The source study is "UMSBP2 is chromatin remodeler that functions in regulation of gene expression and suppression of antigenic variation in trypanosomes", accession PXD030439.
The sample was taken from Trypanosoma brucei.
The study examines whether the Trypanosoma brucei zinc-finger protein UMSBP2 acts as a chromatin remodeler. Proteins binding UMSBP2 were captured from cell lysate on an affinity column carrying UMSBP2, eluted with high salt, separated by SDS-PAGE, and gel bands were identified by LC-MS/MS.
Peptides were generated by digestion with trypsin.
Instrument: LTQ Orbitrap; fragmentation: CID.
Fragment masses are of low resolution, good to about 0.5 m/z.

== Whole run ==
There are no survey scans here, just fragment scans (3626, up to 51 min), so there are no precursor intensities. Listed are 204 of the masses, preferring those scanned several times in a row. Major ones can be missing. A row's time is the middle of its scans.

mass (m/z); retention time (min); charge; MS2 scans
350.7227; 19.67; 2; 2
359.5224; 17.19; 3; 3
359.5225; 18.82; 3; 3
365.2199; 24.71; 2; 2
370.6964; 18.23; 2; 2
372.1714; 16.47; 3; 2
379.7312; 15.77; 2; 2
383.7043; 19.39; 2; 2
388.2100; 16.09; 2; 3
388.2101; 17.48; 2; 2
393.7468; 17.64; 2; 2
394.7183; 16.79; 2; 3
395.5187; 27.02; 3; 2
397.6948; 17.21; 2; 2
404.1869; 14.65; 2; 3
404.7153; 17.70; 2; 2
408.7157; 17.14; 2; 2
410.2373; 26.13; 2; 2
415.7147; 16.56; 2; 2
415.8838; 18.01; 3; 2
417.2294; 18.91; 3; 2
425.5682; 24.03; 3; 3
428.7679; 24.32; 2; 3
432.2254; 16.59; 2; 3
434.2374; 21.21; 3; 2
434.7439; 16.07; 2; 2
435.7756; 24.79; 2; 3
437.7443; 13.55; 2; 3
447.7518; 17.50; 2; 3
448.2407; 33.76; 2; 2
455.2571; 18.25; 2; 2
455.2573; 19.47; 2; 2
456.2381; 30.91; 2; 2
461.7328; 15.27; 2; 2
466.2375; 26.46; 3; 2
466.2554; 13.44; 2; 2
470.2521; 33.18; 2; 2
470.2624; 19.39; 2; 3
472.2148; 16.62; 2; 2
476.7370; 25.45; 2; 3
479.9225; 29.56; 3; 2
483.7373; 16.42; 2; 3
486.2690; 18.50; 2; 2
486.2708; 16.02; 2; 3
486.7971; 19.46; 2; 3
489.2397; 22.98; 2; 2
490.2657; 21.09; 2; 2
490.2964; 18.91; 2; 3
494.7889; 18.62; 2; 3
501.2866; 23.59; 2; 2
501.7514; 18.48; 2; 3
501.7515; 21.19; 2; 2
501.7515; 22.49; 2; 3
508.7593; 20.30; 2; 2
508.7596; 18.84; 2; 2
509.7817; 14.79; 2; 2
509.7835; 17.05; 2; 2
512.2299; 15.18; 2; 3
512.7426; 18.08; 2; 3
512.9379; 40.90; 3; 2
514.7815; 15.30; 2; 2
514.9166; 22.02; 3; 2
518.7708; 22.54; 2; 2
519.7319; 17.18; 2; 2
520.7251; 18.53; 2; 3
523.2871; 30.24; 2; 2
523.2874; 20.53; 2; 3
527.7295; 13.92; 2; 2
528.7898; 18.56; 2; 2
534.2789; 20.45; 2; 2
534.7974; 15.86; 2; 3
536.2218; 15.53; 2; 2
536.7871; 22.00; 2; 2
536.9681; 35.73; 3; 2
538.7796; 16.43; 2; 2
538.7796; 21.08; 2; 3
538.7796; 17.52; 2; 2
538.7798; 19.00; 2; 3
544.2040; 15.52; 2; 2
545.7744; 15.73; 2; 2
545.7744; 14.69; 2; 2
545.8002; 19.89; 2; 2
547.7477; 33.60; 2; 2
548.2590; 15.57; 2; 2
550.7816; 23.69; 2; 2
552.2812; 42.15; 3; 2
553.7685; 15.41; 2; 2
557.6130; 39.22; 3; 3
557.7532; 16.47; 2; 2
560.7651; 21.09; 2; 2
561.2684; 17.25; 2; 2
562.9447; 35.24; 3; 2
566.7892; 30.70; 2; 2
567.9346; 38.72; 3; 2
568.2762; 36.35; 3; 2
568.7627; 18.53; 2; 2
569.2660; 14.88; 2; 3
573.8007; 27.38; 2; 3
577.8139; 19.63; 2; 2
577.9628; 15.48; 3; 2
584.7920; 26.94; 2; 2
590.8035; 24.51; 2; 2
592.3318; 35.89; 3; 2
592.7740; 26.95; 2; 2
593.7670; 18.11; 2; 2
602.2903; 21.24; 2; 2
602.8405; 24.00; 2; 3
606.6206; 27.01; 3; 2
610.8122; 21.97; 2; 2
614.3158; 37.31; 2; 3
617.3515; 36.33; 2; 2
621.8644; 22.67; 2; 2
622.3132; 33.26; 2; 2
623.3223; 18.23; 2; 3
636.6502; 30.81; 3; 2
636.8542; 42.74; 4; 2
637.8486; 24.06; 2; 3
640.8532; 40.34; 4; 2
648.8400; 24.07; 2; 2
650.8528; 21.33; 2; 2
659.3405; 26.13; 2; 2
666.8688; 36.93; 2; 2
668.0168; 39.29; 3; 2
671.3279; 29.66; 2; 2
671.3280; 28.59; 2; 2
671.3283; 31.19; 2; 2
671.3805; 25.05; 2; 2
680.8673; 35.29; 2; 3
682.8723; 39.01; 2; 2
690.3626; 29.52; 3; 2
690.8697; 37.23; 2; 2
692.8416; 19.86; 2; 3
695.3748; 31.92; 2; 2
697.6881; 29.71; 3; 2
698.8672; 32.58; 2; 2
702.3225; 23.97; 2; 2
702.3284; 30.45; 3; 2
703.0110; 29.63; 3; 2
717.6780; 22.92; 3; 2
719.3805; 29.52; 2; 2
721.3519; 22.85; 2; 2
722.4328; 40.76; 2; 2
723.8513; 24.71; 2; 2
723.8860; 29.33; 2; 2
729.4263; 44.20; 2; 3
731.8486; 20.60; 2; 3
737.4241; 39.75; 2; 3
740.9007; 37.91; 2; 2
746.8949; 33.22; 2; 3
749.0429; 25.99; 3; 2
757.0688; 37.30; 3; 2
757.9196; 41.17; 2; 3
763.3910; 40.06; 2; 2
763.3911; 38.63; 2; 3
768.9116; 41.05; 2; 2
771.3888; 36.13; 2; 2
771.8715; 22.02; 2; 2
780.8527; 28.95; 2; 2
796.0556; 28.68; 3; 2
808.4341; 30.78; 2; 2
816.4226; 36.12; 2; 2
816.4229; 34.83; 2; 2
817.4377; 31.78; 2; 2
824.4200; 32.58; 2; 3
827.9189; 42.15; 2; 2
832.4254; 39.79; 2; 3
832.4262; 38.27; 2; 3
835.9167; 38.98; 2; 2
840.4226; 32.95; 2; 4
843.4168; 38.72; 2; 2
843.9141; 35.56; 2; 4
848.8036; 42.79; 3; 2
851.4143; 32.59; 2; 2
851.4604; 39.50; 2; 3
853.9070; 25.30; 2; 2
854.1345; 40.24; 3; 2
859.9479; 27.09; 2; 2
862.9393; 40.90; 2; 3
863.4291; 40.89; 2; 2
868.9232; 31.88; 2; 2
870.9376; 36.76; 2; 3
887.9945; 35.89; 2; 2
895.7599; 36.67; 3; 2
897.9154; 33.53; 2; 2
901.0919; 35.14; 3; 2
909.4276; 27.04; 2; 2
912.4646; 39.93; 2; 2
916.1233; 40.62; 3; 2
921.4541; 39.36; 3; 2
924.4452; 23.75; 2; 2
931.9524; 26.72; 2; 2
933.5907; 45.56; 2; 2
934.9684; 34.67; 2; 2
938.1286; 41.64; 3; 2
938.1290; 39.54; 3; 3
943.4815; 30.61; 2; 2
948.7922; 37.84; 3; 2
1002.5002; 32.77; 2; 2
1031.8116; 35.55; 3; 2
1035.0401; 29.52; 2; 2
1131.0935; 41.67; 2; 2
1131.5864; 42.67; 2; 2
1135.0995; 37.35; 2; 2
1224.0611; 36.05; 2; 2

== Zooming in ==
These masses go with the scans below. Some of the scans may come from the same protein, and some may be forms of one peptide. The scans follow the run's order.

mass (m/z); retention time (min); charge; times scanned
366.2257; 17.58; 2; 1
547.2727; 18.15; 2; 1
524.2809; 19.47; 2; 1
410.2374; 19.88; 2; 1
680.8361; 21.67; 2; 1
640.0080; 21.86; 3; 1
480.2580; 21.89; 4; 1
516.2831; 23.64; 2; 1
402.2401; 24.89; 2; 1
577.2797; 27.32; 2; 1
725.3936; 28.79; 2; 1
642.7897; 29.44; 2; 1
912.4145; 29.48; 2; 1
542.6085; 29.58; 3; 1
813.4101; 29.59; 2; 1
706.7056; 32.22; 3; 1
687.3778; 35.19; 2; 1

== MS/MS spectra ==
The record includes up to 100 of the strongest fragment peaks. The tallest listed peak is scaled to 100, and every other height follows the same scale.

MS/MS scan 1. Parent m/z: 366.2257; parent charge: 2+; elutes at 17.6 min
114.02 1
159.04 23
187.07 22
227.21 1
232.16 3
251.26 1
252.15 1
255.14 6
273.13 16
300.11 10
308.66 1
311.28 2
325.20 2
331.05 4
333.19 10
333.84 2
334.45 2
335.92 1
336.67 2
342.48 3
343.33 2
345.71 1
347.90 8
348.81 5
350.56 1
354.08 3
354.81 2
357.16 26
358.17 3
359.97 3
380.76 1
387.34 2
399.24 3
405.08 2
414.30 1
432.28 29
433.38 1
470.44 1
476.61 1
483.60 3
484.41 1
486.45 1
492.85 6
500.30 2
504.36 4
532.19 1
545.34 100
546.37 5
Peptide: SVIVTGR, probability 95%
From: Elongation factor TU, putative (Tb10.389.0070, Q388R1)
What each peak is: 232.16 [y2], 333.19 [y3], 432.28 [y4], 545.34 [y5], 273.13 [y5(2+)], 187.07 [b2], 300.11 [b3], 399.24 [b4], 500.30 [b5], 159.04 [a2], 357.16 [precursor-18(2+)], 433.38 [y4 iso1], 546.37 [y5 iso1]

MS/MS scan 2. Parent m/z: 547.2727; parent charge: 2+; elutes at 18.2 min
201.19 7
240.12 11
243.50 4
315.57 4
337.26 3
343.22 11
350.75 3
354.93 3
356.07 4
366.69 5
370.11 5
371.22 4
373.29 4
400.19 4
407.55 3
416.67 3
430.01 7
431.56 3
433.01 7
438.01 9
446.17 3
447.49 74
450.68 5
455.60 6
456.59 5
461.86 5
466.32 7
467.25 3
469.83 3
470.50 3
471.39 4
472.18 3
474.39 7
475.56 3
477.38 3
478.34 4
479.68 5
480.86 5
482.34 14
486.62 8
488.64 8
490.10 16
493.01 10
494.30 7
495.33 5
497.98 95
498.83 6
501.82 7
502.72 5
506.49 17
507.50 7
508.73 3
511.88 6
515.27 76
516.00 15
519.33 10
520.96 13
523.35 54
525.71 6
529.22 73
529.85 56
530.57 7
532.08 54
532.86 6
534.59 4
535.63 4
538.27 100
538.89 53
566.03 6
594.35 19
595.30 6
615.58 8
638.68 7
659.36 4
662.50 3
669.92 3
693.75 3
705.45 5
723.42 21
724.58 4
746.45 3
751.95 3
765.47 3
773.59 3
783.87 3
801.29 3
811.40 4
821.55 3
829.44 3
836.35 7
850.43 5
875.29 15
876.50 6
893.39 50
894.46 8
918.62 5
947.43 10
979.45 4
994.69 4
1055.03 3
Peptide: VTGIEM(ox)YHK, probability 99%
From: Elongation factor TU, putative (Tb10.389.0070, Q388R1)
What each peak is: 594.35 [y4], 723.42 [y5], 893.39 [y7], 497.98 [y8(2+)], 201.19 [b2], 947.43 [b8], 705.45 [y5-18], 240.12 [b3-18], 482.34 [b5-18], 343.22 [a4], 447.49 [y3 or y7(2+)], 538.27 [precursor-18(2+)], 595.30 [y4 iso1], 724.58 [y5 iso1], 894.46 [y7 iso1]

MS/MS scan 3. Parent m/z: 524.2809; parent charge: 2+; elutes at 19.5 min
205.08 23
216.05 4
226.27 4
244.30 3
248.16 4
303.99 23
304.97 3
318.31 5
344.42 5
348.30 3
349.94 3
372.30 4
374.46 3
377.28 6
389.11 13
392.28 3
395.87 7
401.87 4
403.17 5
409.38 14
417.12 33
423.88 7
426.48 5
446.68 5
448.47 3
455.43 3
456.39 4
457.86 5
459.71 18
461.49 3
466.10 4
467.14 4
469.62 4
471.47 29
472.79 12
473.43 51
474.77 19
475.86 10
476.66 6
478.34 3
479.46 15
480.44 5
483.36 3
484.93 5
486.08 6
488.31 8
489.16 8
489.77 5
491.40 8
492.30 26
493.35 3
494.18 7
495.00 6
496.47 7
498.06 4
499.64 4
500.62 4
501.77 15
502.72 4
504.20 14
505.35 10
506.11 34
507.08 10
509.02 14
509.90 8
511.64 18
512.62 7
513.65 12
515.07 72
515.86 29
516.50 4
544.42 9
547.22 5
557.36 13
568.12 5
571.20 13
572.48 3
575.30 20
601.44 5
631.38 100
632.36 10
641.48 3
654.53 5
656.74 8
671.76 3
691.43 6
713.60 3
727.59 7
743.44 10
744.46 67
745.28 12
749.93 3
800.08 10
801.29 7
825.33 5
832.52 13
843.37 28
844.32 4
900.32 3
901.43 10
Peptide: GM(ox)VLSAPGATK, probability 99%
From: Elongation factor TU, putative (Tb10.389.0070, Q388R1)
What each peak is: 248.16 [y2], 473.43 [y5], 544.42 [y6], 631.38 [y7], 744.46 [y8], 843.37 [y9], 205.08 [b2], 303.99 [b3], 417.12 [b4], 504.20 [b5], 575.30 [b6], 901.43 [b10], 557.36 [b6-18], 389.11 [a4], 515.07 [precursor-18(2+)], 632.36 [y7 iso1], 745.28 [y8 iso1], 844.32 [y9 iso1]

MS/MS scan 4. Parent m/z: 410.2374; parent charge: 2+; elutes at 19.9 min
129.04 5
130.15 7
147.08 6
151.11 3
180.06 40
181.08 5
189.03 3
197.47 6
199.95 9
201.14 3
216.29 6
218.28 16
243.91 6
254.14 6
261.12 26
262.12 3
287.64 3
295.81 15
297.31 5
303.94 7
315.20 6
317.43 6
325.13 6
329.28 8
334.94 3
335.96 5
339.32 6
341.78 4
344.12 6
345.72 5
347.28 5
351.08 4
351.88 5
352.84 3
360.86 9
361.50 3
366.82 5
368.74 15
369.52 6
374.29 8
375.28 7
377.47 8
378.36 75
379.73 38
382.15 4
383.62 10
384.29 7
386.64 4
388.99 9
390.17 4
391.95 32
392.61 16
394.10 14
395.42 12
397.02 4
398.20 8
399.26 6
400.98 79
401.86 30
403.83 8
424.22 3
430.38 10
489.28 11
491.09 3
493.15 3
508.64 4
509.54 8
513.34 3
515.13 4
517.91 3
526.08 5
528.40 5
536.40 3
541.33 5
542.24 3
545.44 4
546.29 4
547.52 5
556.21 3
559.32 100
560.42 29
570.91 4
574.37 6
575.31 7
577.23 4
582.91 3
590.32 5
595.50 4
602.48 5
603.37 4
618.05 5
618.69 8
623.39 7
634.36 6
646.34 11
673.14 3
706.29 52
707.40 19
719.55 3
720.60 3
Peptide: IM(ox)ELVAK, probability 90%
From: Elongation factor TU, putative (Tb10.389.0070, Q388R1)
What each peak is: 147.08 [y1], 218.28 [y2], 430.38 [y4], 559.32 [y5], 706.29 [y6], 261.12 [b2], 400.98 [precursor-18(2+)], 560.42 [y5 iso1], 707.40 [y6 iso1]

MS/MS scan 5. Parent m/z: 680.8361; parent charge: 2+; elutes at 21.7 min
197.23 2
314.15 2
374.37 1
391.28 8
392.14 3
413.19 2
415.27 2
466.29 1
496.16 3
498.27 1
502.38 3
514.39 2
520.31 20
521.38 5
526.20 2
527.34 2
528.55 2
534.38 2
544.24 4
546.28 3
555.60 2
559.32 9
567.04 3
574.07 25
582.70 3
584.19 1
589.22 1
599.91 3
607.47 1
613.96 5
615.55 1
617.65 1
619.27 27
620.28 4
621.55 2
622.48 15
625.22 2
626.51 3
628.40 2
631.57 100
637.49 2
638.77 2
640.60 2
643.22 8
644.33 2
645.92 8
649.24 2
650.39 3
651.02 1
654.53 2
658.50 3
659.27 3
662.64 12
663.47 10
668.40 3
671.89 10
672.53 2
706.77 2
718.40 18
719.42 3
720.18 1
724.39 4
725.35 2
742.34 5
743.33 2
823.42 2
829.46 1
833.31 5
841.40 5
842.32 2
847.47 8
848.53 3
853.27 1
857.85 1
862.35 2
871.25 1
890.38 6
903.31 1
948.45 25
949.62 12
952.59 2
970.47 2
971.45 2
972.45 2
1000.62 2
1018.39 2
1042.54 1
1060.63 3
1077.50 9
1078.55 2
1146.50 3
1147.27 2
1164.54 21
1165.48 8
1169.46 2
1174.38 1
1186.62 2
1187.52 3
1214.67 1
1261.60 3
Peptide: VPSETEVVETDR, probability 99%
From: Eukaryotic translation initiation factor 3 subunit 7-like protein (Tb06.26G9.950, Q587A3)
What each peak is: 391.28 [y3], 520.31 [y4], 619.27 [y5], 718.40 [y6], 847.47 [y7], 948.45 [y8], 1077.50 [y9], 1164.54 [y10], 1261.60 [y11], 631.57 [y11(2+)], 643.22 [b6], 742.34 [b7], 841.40 [b8], 970.47 [b9], 1146.50 [y10-18], 622.48 [y11-18(2+)], 496.16 [b5-18], 625.22 [b6-18], 724.39 [b7-18], 823.42 [b8-18], 952.59 [b9-18], 671.89 [precursor-18(2+)], 392.14 [y3 iso1], 521.38 [y4 iso1], 620.28 [y5 iso1], 644.33 [b6 iso1], 719.42 [y6 iso1], 725.35 [b7-18 iso1], 743.33 [b7 iso1], 842.32 [b8 iso1], 848.53 [y7 iso1], 949.62 [y8 iso1], 1078.55 [y9 iso1], 1165.48 [y10 iso1]

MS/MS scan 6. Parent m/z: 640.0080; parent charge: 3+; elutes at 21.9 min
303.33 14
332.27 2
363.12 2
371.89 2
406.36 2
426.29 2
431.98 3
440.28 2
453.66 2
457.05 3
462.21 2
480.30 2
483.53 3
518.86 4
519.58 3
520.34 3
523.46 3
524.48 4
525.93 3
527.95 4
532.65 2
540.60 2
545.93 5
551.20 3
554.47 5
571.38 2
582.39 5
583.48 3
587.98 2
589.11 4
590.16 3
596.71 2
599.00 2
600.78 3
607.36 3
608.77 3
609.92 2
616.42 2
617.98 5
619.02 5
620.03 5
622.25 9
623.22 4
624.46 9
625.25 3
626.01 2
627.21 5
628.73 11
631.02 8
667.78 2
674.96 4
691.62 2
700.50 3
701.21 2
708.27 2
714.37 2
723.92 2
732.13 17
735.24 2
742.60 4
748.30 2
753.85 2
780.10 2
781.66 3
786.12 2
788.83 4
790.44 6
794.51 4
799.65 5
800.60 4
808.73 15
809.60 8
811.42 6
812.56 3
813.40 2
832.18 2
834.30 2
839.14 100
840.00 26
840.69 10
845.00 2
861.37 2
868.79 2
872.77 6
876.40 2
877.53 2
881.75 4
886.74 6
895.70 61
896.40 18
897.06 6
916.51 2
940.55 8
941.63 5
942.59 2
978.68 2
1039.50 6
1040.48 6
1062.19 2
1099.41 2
Peptide: KITINATHVEYESEKR, probability 99%
From: Elongation factor TU, putative (Tb10.389.0070, Q388R1)
What each peak is: 303.33 [y2], 811.42 [y6], 940.55 [y7], 1039.50 [y8], 732.13 [y12(2+)], 839.14 [y14(2+)], 895.70 [y15(2+)], 742.60 [b7], 978.68 [b9], 808.73 [b14(2+)], 624.46 [b6-17], 812.56 [y6 iso1], 941.63 [y7 iso1]

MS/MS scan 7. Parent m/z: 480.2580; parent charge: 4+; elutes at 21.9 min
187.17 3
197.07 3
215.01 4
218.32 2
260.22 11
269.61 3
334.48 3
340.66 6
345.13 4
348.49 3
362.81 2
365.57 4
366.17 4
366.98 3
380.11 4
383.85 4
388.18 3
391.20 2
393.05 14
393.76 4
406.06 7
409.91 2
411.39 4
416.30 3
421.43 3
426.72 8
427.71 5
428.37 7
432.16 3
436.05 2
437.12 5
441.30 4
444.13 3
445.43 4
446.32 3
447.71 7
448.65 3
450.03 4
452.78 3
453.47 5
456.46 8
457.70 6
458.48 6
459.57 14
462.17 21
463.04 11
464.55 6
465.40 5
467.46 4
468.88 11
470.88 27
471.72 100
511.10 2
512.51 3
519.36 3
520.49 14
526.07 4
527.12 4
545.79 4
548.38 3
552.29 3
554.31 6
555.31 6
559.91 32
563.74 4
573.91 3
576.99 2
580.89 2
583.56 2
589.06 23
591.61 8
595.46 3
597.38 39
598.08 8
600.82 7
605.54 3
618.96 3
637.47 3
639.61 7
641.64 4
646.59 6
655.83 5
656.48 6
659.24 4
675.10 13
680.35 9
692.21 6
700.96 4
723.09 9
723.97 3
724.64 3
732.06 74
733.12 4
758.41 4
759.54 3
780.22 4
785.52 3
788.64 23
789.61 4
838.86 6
Peptide: KITINATHVEYESEKR, probability 99%
From: Elongation factor TU, putative (Tb10.389.0070, Q388R1)
What each peak is: 519.36 [y4], 260.22 [y4(2+)], 470.88 [y7(2+)], 520.49 [y8(2+)], 589.06 [y9(2+)], 393.05 [y9(3+)], 426.72 [y10(3+)], 675.10 [y11(2+)], 732.06 [y12(2+)], 788.64 [y13(2+)], 559.91 [y14(3+)], 597.38 [y15(3+)], 456.46 [b4], 723.09 [y12-18(2+)]

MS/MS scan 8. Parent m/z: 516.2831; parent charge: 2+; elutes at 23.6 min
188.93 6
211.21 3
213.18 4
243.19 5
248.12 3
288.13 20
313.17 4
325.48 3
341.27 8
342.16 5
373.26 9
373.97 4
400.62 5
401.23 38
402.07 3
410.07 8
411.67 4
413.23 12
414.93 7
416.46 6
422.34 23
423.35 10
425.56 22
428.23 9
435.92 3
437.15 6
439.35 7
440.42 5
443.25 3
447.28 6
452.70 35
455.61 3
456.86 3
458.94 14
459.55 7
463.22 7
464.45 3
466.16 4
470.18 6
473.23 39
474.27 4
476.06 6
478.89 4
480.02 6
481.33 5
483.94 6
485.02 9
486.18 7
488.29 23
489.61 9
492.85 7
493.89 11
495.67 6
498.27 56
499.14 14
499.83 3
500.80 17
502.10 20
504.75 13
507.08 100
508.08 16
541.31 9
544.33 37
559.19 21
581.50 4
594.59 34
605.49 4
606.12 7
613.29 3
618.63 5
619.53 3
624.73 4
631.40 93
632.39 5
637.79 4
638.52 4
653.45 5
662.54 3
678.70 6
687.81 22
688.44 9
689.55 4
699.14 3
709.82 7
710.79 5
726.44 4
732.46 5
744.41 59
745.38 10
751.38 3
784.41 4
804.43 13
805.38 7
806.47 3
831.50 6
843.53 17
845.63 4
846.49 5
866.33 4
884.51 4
Compared with scan 3, the neutral mass is about 16.00 Da lighter. Recurring here: scan 3's y2, y5, y6, y7, y8 and y9. Shifted by that mass: scan 3's b3 to 288.13, b4 to 401.23, b5 to 488.29, b6 to 559.19.
Peptide: GMVLSAPGATK, probability 99%
From: Elongation factor TU, putative (Tb10.389.0070, Q388R1)
What each peak is: 248.12 [y2], 473.23 [y5], 544.33 [y6], 631.40 [y7], 744.41 [y8], 843.53 [y9], 422.34 [y9(2+)], 288.13 [b3], 401.23 [b4], 488.29 [b5], 559.19 [b6], 784.41 [b9], 613.29 [y7-18], 726.44 [y8-18], 541.31 [b6-18], 373.26 [a4], 507.08 [precursor-18(2+)], 402.07 [b4 iso1], 474.27 [y5 iso1], 632.39 [y7 iso1], 745.38 [y8 iso1]

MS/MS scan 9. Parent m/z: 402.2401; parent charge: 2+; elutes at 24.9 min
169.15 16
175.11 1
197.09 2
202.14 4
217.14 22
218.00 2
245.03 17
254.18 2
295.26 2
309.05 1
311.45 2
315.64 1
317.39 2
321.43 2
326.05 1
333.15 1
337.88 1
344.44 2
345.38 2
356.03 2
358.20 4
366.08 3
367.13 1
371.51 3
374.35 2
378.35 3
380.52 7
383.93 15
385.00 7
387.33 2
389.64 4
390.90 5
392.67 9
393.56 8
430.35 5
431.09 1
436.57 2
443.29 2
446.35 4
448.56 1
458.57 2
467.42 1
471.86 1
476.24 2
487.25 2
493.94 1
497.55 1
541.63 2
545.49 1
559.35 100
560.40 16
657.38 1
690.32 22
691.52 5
Against scan 4, this peptide measures about 15.99 Da lighter. Recurring here: that scan's y4 and y5. Moved by the same mass: that scan's b2 to 245.03, y6 to 690.32.
Peptide: IMELVAK, probability 90%
From: Elongation factor TU, putative (Tb10.389.0070, Q388R1)
What each peak is: 317.39 [y3], 430.35 [y4], 559.35 [y5], 690.32 [y6], 245.03 [b2], 374.35 [b3], 487.25 [b4], 217.14 [a2], 560.40 [y5 iso1]

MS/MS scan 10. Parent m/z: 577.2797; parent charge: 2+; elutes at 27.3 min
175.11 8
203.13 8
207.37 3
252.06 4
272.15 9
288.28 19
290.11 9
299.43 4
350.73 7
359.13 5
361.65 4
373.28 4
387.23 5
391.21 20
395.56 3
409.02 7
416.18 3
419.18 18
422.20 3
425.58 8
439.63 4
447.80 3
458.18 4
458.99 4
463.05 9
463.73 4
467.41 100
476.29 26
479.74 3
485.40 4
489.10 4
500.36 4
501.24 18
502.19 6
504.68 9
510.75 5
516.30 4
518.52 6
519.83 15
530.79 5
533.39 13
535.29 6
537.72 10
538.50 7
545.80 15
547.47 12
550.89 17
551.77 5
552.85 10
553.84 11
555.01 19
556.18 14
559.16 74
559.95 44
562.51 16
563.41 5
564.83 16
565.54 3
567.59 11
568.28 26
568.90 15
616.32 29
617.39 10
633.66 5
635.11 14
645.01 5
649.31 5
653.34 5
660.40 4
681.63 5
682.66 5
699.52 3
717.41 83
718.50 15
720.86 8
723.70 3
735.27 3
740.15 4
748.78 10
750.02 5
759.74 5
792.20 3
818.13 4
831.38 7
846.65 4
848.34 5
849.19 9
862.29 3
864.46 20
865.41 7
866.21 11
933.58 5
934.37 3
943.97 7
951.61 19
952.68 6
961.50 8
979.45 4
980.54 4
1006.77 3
Peptide: SDSFTDNVLR, probability 99%
From: Eukaryotic translation initiation factor 3 subunit 7-like protein (Tb06.26G9.950, Q587A3)
What each peak is: 288.28 [y2], 387.23 [y3], 501.24 [y4], 616.32 [y5], 717.41 [y6], 864.46 [y7], 951.61 [y8], 476.29 [y8(2+)], 203.13 [b2], 290.11 [b3], 653.34 [b6], 979.45 [b9], 933.58 [y8-18], 467.41 [y8-18(2+)], 272.15 [b3-18], 419.18 [b4-18], 848.34 [b8-18], 961.50 [b9-18], 175.11 [y1 or a2], 568.28 [precursor-18(2+)], 502.19 [y4 iso1], 617.39 [y5 iso1], 718.50 [y6 iso1], 865.41 [y7 iso1], 952.68 [y8 iso1]

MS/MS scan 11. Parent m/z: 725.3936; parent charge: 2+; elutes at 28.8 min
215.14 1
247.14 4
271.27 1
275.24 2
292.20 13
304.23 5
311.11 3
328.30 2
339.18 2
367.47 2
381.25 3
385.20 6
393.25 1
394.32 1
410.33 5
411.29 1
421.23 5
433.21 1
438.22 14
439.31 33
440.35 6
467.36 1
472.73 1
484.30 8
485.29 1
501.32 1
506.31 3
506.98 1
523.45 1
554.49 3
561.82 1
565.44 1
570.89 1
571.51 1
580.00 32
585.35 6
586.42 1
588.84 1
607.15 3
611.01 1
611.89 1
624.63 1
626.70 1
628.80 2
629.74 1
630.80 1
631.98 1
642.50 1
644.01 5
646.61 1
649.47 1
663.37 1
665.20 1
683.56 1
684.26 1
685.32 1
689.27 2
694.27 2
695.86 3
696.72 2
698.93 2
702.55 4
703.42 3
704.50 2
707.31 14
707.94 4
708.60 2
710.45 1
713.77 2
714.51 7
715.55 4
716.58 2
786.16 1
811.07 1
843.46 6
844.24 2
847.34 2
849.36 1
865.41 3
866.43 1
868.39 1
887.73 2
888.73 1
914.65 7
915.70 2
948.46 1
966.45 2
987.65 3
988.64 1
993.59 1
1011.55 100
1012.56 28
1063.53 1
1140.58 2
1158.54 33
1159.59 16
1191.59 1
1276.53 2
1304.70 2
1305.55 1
Peptide: YKFPAEETPLVR, probability 99%
From: Elongation factor TU, putative (Tb10.389.0070, Q388R1)
What each peak is: 484.30 [y4], 585.35 [y5], 714.51 [y6], 843.46 [y7], 914.65 [y8], 1011.55 [y9], 506.31 [y9(2+)], 1158.54 [y10], 580.00 [y10(2+)], 644.01 [y11(2+)], 292.20 [b2], 439.31 [b3], 865.41 [b7], 421.23 [b3-18], 847.34 [b7-18], 440.35 [b3 iso1], 485.29 [y4 iso1], 586.42 [y5 iso1], 715.55 [y6 iso1], 866.43 [b7 iso1], 915.70 [y8 iso1], 1012.56 [y9 iso1]

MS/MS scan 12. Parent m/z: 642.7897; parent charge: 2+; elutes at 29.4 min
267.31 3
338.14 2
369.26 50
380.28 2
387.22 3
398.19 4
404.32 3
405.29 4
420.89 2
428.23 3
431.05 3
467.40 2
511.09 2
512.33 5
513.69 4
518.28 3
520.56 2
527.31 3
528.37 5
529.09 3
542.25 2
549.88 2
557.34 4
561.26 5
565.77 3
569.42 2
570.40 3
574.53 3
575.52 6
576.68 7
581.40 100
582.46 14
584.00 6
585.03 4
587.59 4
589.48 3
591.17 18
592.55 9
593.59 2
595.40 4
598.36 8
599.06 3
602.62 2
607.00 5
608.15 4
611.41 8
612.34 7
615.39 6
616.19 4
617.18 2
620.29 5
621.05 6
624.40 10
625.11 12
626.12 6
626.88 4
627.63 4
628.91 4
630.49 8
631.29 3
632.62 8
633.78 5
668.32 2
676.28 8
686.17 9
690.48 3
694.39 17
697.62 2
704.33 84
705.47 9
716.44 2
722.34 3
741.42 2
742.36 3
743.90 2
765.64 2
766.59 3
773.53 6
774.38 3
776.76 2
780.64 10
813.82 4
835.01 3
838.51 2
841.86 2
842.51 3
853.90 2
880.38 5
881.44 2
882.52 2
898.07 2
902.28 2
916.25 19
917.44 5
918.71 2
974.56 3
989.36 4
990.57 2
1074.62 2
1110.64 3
Peptide: C(cam)DEWIPDPPR, probability 99%
From: Elongation factor TU, putative (Tb10.389.0070, Q388R1)
What each peak is: 369.26 [y3], 581.40 [y5], 694.39 [y6], 591.17 [b4], 704.33 [b5], 916.25 [b7], 686.17 [b5-18], 676.28 [a5], 582.46 [y5 iso1], 705.47 [b5 iso1], 917.44 [b7 iso1]

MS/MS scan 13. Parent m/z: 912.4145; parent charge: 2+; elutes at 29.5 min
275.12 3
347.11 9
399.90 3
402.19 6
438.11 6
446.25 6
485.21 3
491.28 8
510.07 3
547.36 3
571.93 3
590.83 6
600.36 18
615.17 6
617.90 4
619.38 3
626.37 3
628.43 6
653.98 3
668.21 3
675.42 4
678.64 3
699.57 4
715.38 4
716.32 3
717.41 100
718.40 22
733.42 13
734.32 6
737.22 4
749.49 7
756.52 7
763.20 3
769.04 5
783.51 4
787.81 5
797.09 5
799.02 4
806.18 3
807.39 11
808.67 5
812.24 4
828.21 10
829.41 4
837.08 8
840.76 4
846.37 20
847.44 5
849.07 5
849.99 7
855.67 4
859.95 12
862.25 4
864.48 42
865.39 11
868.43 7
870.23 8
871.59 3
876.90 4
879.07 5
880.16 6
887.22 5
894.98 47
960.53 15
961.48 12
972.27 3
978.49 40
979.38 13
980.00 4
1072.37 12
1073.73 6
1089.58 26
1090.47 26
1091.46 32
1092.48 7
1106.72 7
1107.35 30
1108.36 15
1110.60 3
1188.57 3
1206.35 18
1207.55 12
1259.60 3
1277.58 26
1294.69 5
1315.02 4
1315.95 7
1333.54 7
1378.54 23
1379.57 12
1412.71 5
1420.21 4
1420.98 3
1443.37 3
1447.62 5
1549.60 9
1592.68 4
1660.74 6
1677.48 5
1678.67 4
Peptide: C(cam)ADVTADLNFPESEQK, probability 99%
From: Elongation factor TU, putative (Tb10.389.0070, Q388R1)
What each peak is: 275.12 [y2], 491.28 [y4], 717.41 [y6], 864.48 [y7], 978.49 [y8], 1091.46 [y9], 1206.35 [y10], 1277.58 [y11], 1378.54 [y12], 1592.68 [y14], 347.11 [b3], 446.25 [b4], 547.36 [b5], 733.42 [b7], 846.37 [b8], 1107.35 [b10], 1333.54 [b12], 1549.60 [b14], 1188.57 [y10-18], 1259.60 [y11-18], 600.36 [b6-18], 715.38 [b7-18], 828.21 [b8-18], 1089.58 [b10-18], 1660.74 [b15-17], 960.53 [b9 or y8-18], 718.40 [y6 iso1], 734.32 [b7 iso1], 865.39 [y7 iso1], 979.38 [y8 iso1], 1092.48 [y9 iso1], 1108.36 [b10 iso1], 1379.57 [y12 iso1]

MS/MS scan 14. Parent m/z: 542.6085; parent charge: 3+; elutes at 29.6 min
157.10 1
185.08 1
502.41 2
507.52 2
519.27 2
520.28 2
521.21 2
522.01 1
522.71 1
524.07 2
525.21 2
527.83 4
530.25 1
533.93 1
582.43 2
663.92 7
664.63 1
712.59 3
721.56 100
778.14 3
Peptide: ALDYFAIDKSPEEK, probability 90%
From: Elongation factor TU, putative (Tb10.389.0070, Q388R1)
What each peak is: 663.92 [y11(2+)], 721.56 [y12(2+)], 778.14 [y13(2+)], 712.59 [y12-18(2+)]

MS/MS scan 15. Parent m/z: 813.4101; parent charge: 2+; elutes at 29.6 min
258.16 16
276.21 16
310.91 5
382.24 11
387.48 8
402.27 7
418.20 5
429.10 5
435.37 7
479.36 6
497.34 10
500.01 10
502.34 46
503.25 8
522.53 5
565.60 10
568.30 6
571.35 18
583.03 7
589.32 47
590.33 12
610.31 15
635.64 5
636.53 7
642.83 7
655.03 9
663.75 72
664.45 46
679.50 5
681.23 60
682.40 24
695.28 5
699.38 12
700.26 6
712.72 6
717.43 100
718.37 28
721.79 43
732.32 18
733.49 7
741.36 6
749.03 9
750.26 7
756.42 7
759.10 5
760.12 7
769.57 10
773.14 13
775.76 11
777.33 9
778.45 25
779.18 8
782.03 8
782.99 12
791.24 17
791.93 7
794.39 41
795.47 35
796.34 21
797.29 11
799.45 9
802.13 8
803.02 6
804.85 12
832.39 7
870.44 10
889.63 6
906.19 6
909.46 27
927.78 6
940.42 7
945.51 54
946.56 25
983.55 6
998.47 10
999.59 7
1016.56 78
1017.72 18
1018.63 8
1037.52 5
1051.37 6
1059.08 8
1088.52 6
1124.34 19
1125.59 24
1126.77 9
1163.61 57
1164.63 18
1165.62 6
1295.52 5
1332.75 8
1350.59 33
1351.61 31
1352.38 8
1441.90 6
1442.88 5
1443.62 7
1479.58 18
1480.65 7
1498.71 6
Peptide: ALDYFAIDKSPEEK, probability 99%
From: Elongation factor TU, putative (Tb10.389.0070, Q388R1)
What each peak is: 276.21 [y2], 502.34 [y4], 589.32 [y5], 717.43 [y6], 832.39 [y7], 945.51 [y8], 1016.56 [y9], 1163.61 [y10], 663.75 [y11(2+)], 721.79 [y12(2+)], 610.31 [b5], 681.23 [b6], 794.39 [b7], 909.46 [b8], 1037.52 [b9], 1350.59 [b12], 1479.58 [b13], 258.16 [y2-18], 571.35 [y5-18], 699.38 [y6-18], 998.47 [y9-18], 655.03 [y11-18(2+)], 1332.75 [b12-18], 435.37 [a4], 503.25 [y4 iso1], 590.33 [y5 iso1], 682.40 [b6 iso1], 700.26 [y6-18 iso1], 718.37 [y6 iso1], 946.56 [y8 iso1], 1017.72 [y9 iso1], 1164.63 [y10 iso1], 1351.61 [b12 iso1], 1480.65 [b13 iso1]

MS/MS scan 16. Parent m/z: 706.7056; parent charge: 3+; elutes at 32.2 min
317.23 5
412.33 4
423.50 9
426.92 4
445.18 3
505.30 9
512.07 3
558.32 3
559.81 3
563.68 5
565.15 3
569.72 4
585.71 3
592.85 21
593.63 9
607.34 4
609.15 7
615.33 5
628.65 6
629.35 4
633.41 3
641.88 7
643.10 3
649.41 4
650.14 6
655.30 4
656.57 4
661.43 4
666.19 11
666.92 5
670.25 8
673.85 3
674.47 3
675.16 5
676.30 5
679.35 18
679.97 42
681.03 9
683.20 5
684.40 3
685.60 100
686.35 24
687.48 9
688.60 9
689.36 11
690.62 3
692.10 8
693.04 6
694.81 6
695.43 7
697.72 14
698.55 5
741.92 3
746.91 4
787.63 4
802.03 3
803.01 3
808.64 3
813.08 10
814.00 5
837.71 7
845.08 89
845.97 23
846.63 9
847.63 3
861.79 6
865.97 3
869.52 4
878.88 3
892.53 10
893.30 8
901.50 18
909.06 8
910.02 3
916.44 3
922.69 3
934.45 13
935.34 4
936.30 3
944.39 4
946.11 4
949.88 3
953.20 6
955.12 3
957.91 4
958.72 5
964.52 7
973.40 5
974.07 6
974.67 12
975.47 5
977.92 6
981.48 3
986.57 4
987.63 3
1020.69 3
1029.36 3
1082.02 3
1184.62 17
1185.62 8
Peptide: ATEKPFLM(ox)PIEHVYEIGK, probability 99%
From: Elongation factor TU, putative (Tb10.389.0070, Q388R1)
What each peak is: 317.23 [y3], 423.50 [y7(2+)], 974.67 [y8], 1184.62 [y10], 592.85 [y10(2+)], 666.19 [y11(2+)], 845.08 [y14(2+)], 909.06 [y15(2+)], 674.47 [b6], 934.45 [b8], 901.50 [b15(2+)], 892.53 [b15-18(2+)], 935.34 [b8 iso1], 1185.62 [y10 iso1]

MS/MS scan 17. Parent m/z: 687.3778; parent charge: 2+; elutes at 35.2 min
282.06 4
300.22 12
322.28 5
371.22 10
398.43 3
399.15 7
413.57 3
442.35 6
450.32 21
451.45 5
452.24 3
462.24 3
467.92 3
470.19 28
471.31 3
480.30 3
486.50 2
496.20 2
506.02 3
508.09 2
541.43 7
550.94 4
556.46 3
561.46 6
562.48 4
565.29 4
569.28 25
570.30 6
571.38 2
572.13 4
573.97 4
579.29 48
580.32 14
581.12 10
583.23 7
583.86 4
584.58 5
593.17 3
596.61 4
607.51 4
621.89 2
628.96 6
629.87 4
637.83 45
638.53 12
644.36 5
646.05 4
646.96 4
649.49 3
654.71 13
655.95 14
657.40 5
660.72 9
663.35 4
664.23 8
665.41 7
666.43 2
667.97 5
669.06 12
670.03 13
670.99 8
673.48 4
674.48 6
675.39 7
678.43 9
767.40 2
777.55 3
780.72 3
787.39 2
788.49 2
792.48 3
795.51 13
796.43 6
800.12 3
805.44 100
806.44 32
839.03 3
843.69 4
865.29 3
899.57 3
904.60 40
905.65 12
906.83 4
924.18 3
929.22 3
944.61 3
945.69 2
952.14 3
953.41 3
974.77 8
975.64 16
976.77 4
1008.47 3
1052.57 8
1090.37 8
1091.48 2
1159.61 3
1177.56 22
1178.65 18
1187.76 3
Peptide: VPSDAVILEQFR, probability 99%
From: Eukaryotic translation initiation factor 3 subunit 7-like protein (Tb06.26G9.950, Q587A3)
What each peak is: 322.28 [y2], 450.32 [y3], 579.29 [y4], 805.44 [y6], 904.60 [y7], 975.64 [y8], 1090.37 [y9], 1177.56 [y10], 637.83 [y11(2+)], 399.15 [b4], 470.19 [b5], 569.28 [b6], 795.51 [b8], 1052.57 [b10], 675.39 [y5-17], 1159.61 [y10-18], 371.22 [a4], 678.43 [precursor-18(2+)], 451.45 [y3 iso1], 471.31 [b5 iso1], 570.30 [b6 iso1], 580.32 [y4 iso1], 796.43 [b8 iso1], 806.44 [y6 iso1], 905.65 [y7 iso1], 976.77 [y8 iso1], 1091.48 [y9 iso1], 1178.65 [y10 iso1]

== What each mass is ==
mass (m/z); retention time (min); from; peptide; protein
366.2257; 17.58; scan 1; SVIVTGR; Elongation factor TU, putative (Q388R1)
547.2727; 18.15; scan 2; VTGIEM(ox)YHK; Elongation factor TU, putative (Q388R1)
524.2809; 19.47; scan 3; GM(ox)VLSAPGATK; Elongation factor TU, putative (Q388R1)
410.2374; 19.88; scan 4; IM(ox)ELVAK; Elongation factor TU, putative (Q388R1)
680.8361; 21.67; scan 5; VPSETEVVETDR; Tb06.26G9.950
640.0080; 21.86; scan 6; KITINATHVEYESEKR; Elongation factor TU, putative (Q388R1)
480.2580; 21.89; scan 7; KITINATHVEYESEKR; Elongation factor TU, putative (Q388R1)
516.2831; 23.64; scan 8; GMVLSAPGATK; Elongation factor TU, putative (Q388R1)
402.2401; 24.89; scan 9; IMELVAK; Elongation factor TU, putative (Q388R1)
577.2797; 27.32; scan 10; SDSFTDNVLR; Tb06.26G9.950
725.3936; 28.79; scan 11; YKFPAEETPLVR; Elongation factor TU, putative (Q388R1)
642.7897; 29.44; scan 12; C(cam)DEWIPDPPR; Elongation factor TU, putative (Q388R1)
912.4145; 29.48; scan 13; C(cam)ADVTADLNFPESEQK; Elongation factor TU, putative (Q388R1)
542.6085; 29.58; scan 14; ALDYFAIDKSPEEK; Elongation factor TU, putative (Q388R1)
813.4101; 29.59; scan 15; ALDYFAIDKSPEEK; Elongation factor TU, putative (Q388R1)
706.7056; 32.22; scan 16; ATEKPFLM(ox)PIEHVYEIGK; Elongation factor TU, putative (Q388R1)
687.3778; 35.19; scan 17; VPSDAVILEQFR; Tb06.26G9.950

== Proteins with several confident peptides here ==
- Scans 1, 2, 3, 4, 6, 7, 8, 9, 11, 12, 13, 14, 15 and 16: 10 peptides of Elongation factor TU, putative (Tb10.389.0070, Q388R1). These scans cover residues 56-69, 72-87, 174-185, 202-236, 240-246, 272-280, 312-322 and 357-372 of its 470 residues.
- Scans 5, 10 and 17: 3 peptides of Eukaryotic translation initiation factor 3 subunit 7-like protein (Tb06.26G9.950, Q587A3). These scans cover residues 116-127, 182-191 and 260-271 of its 506 residues.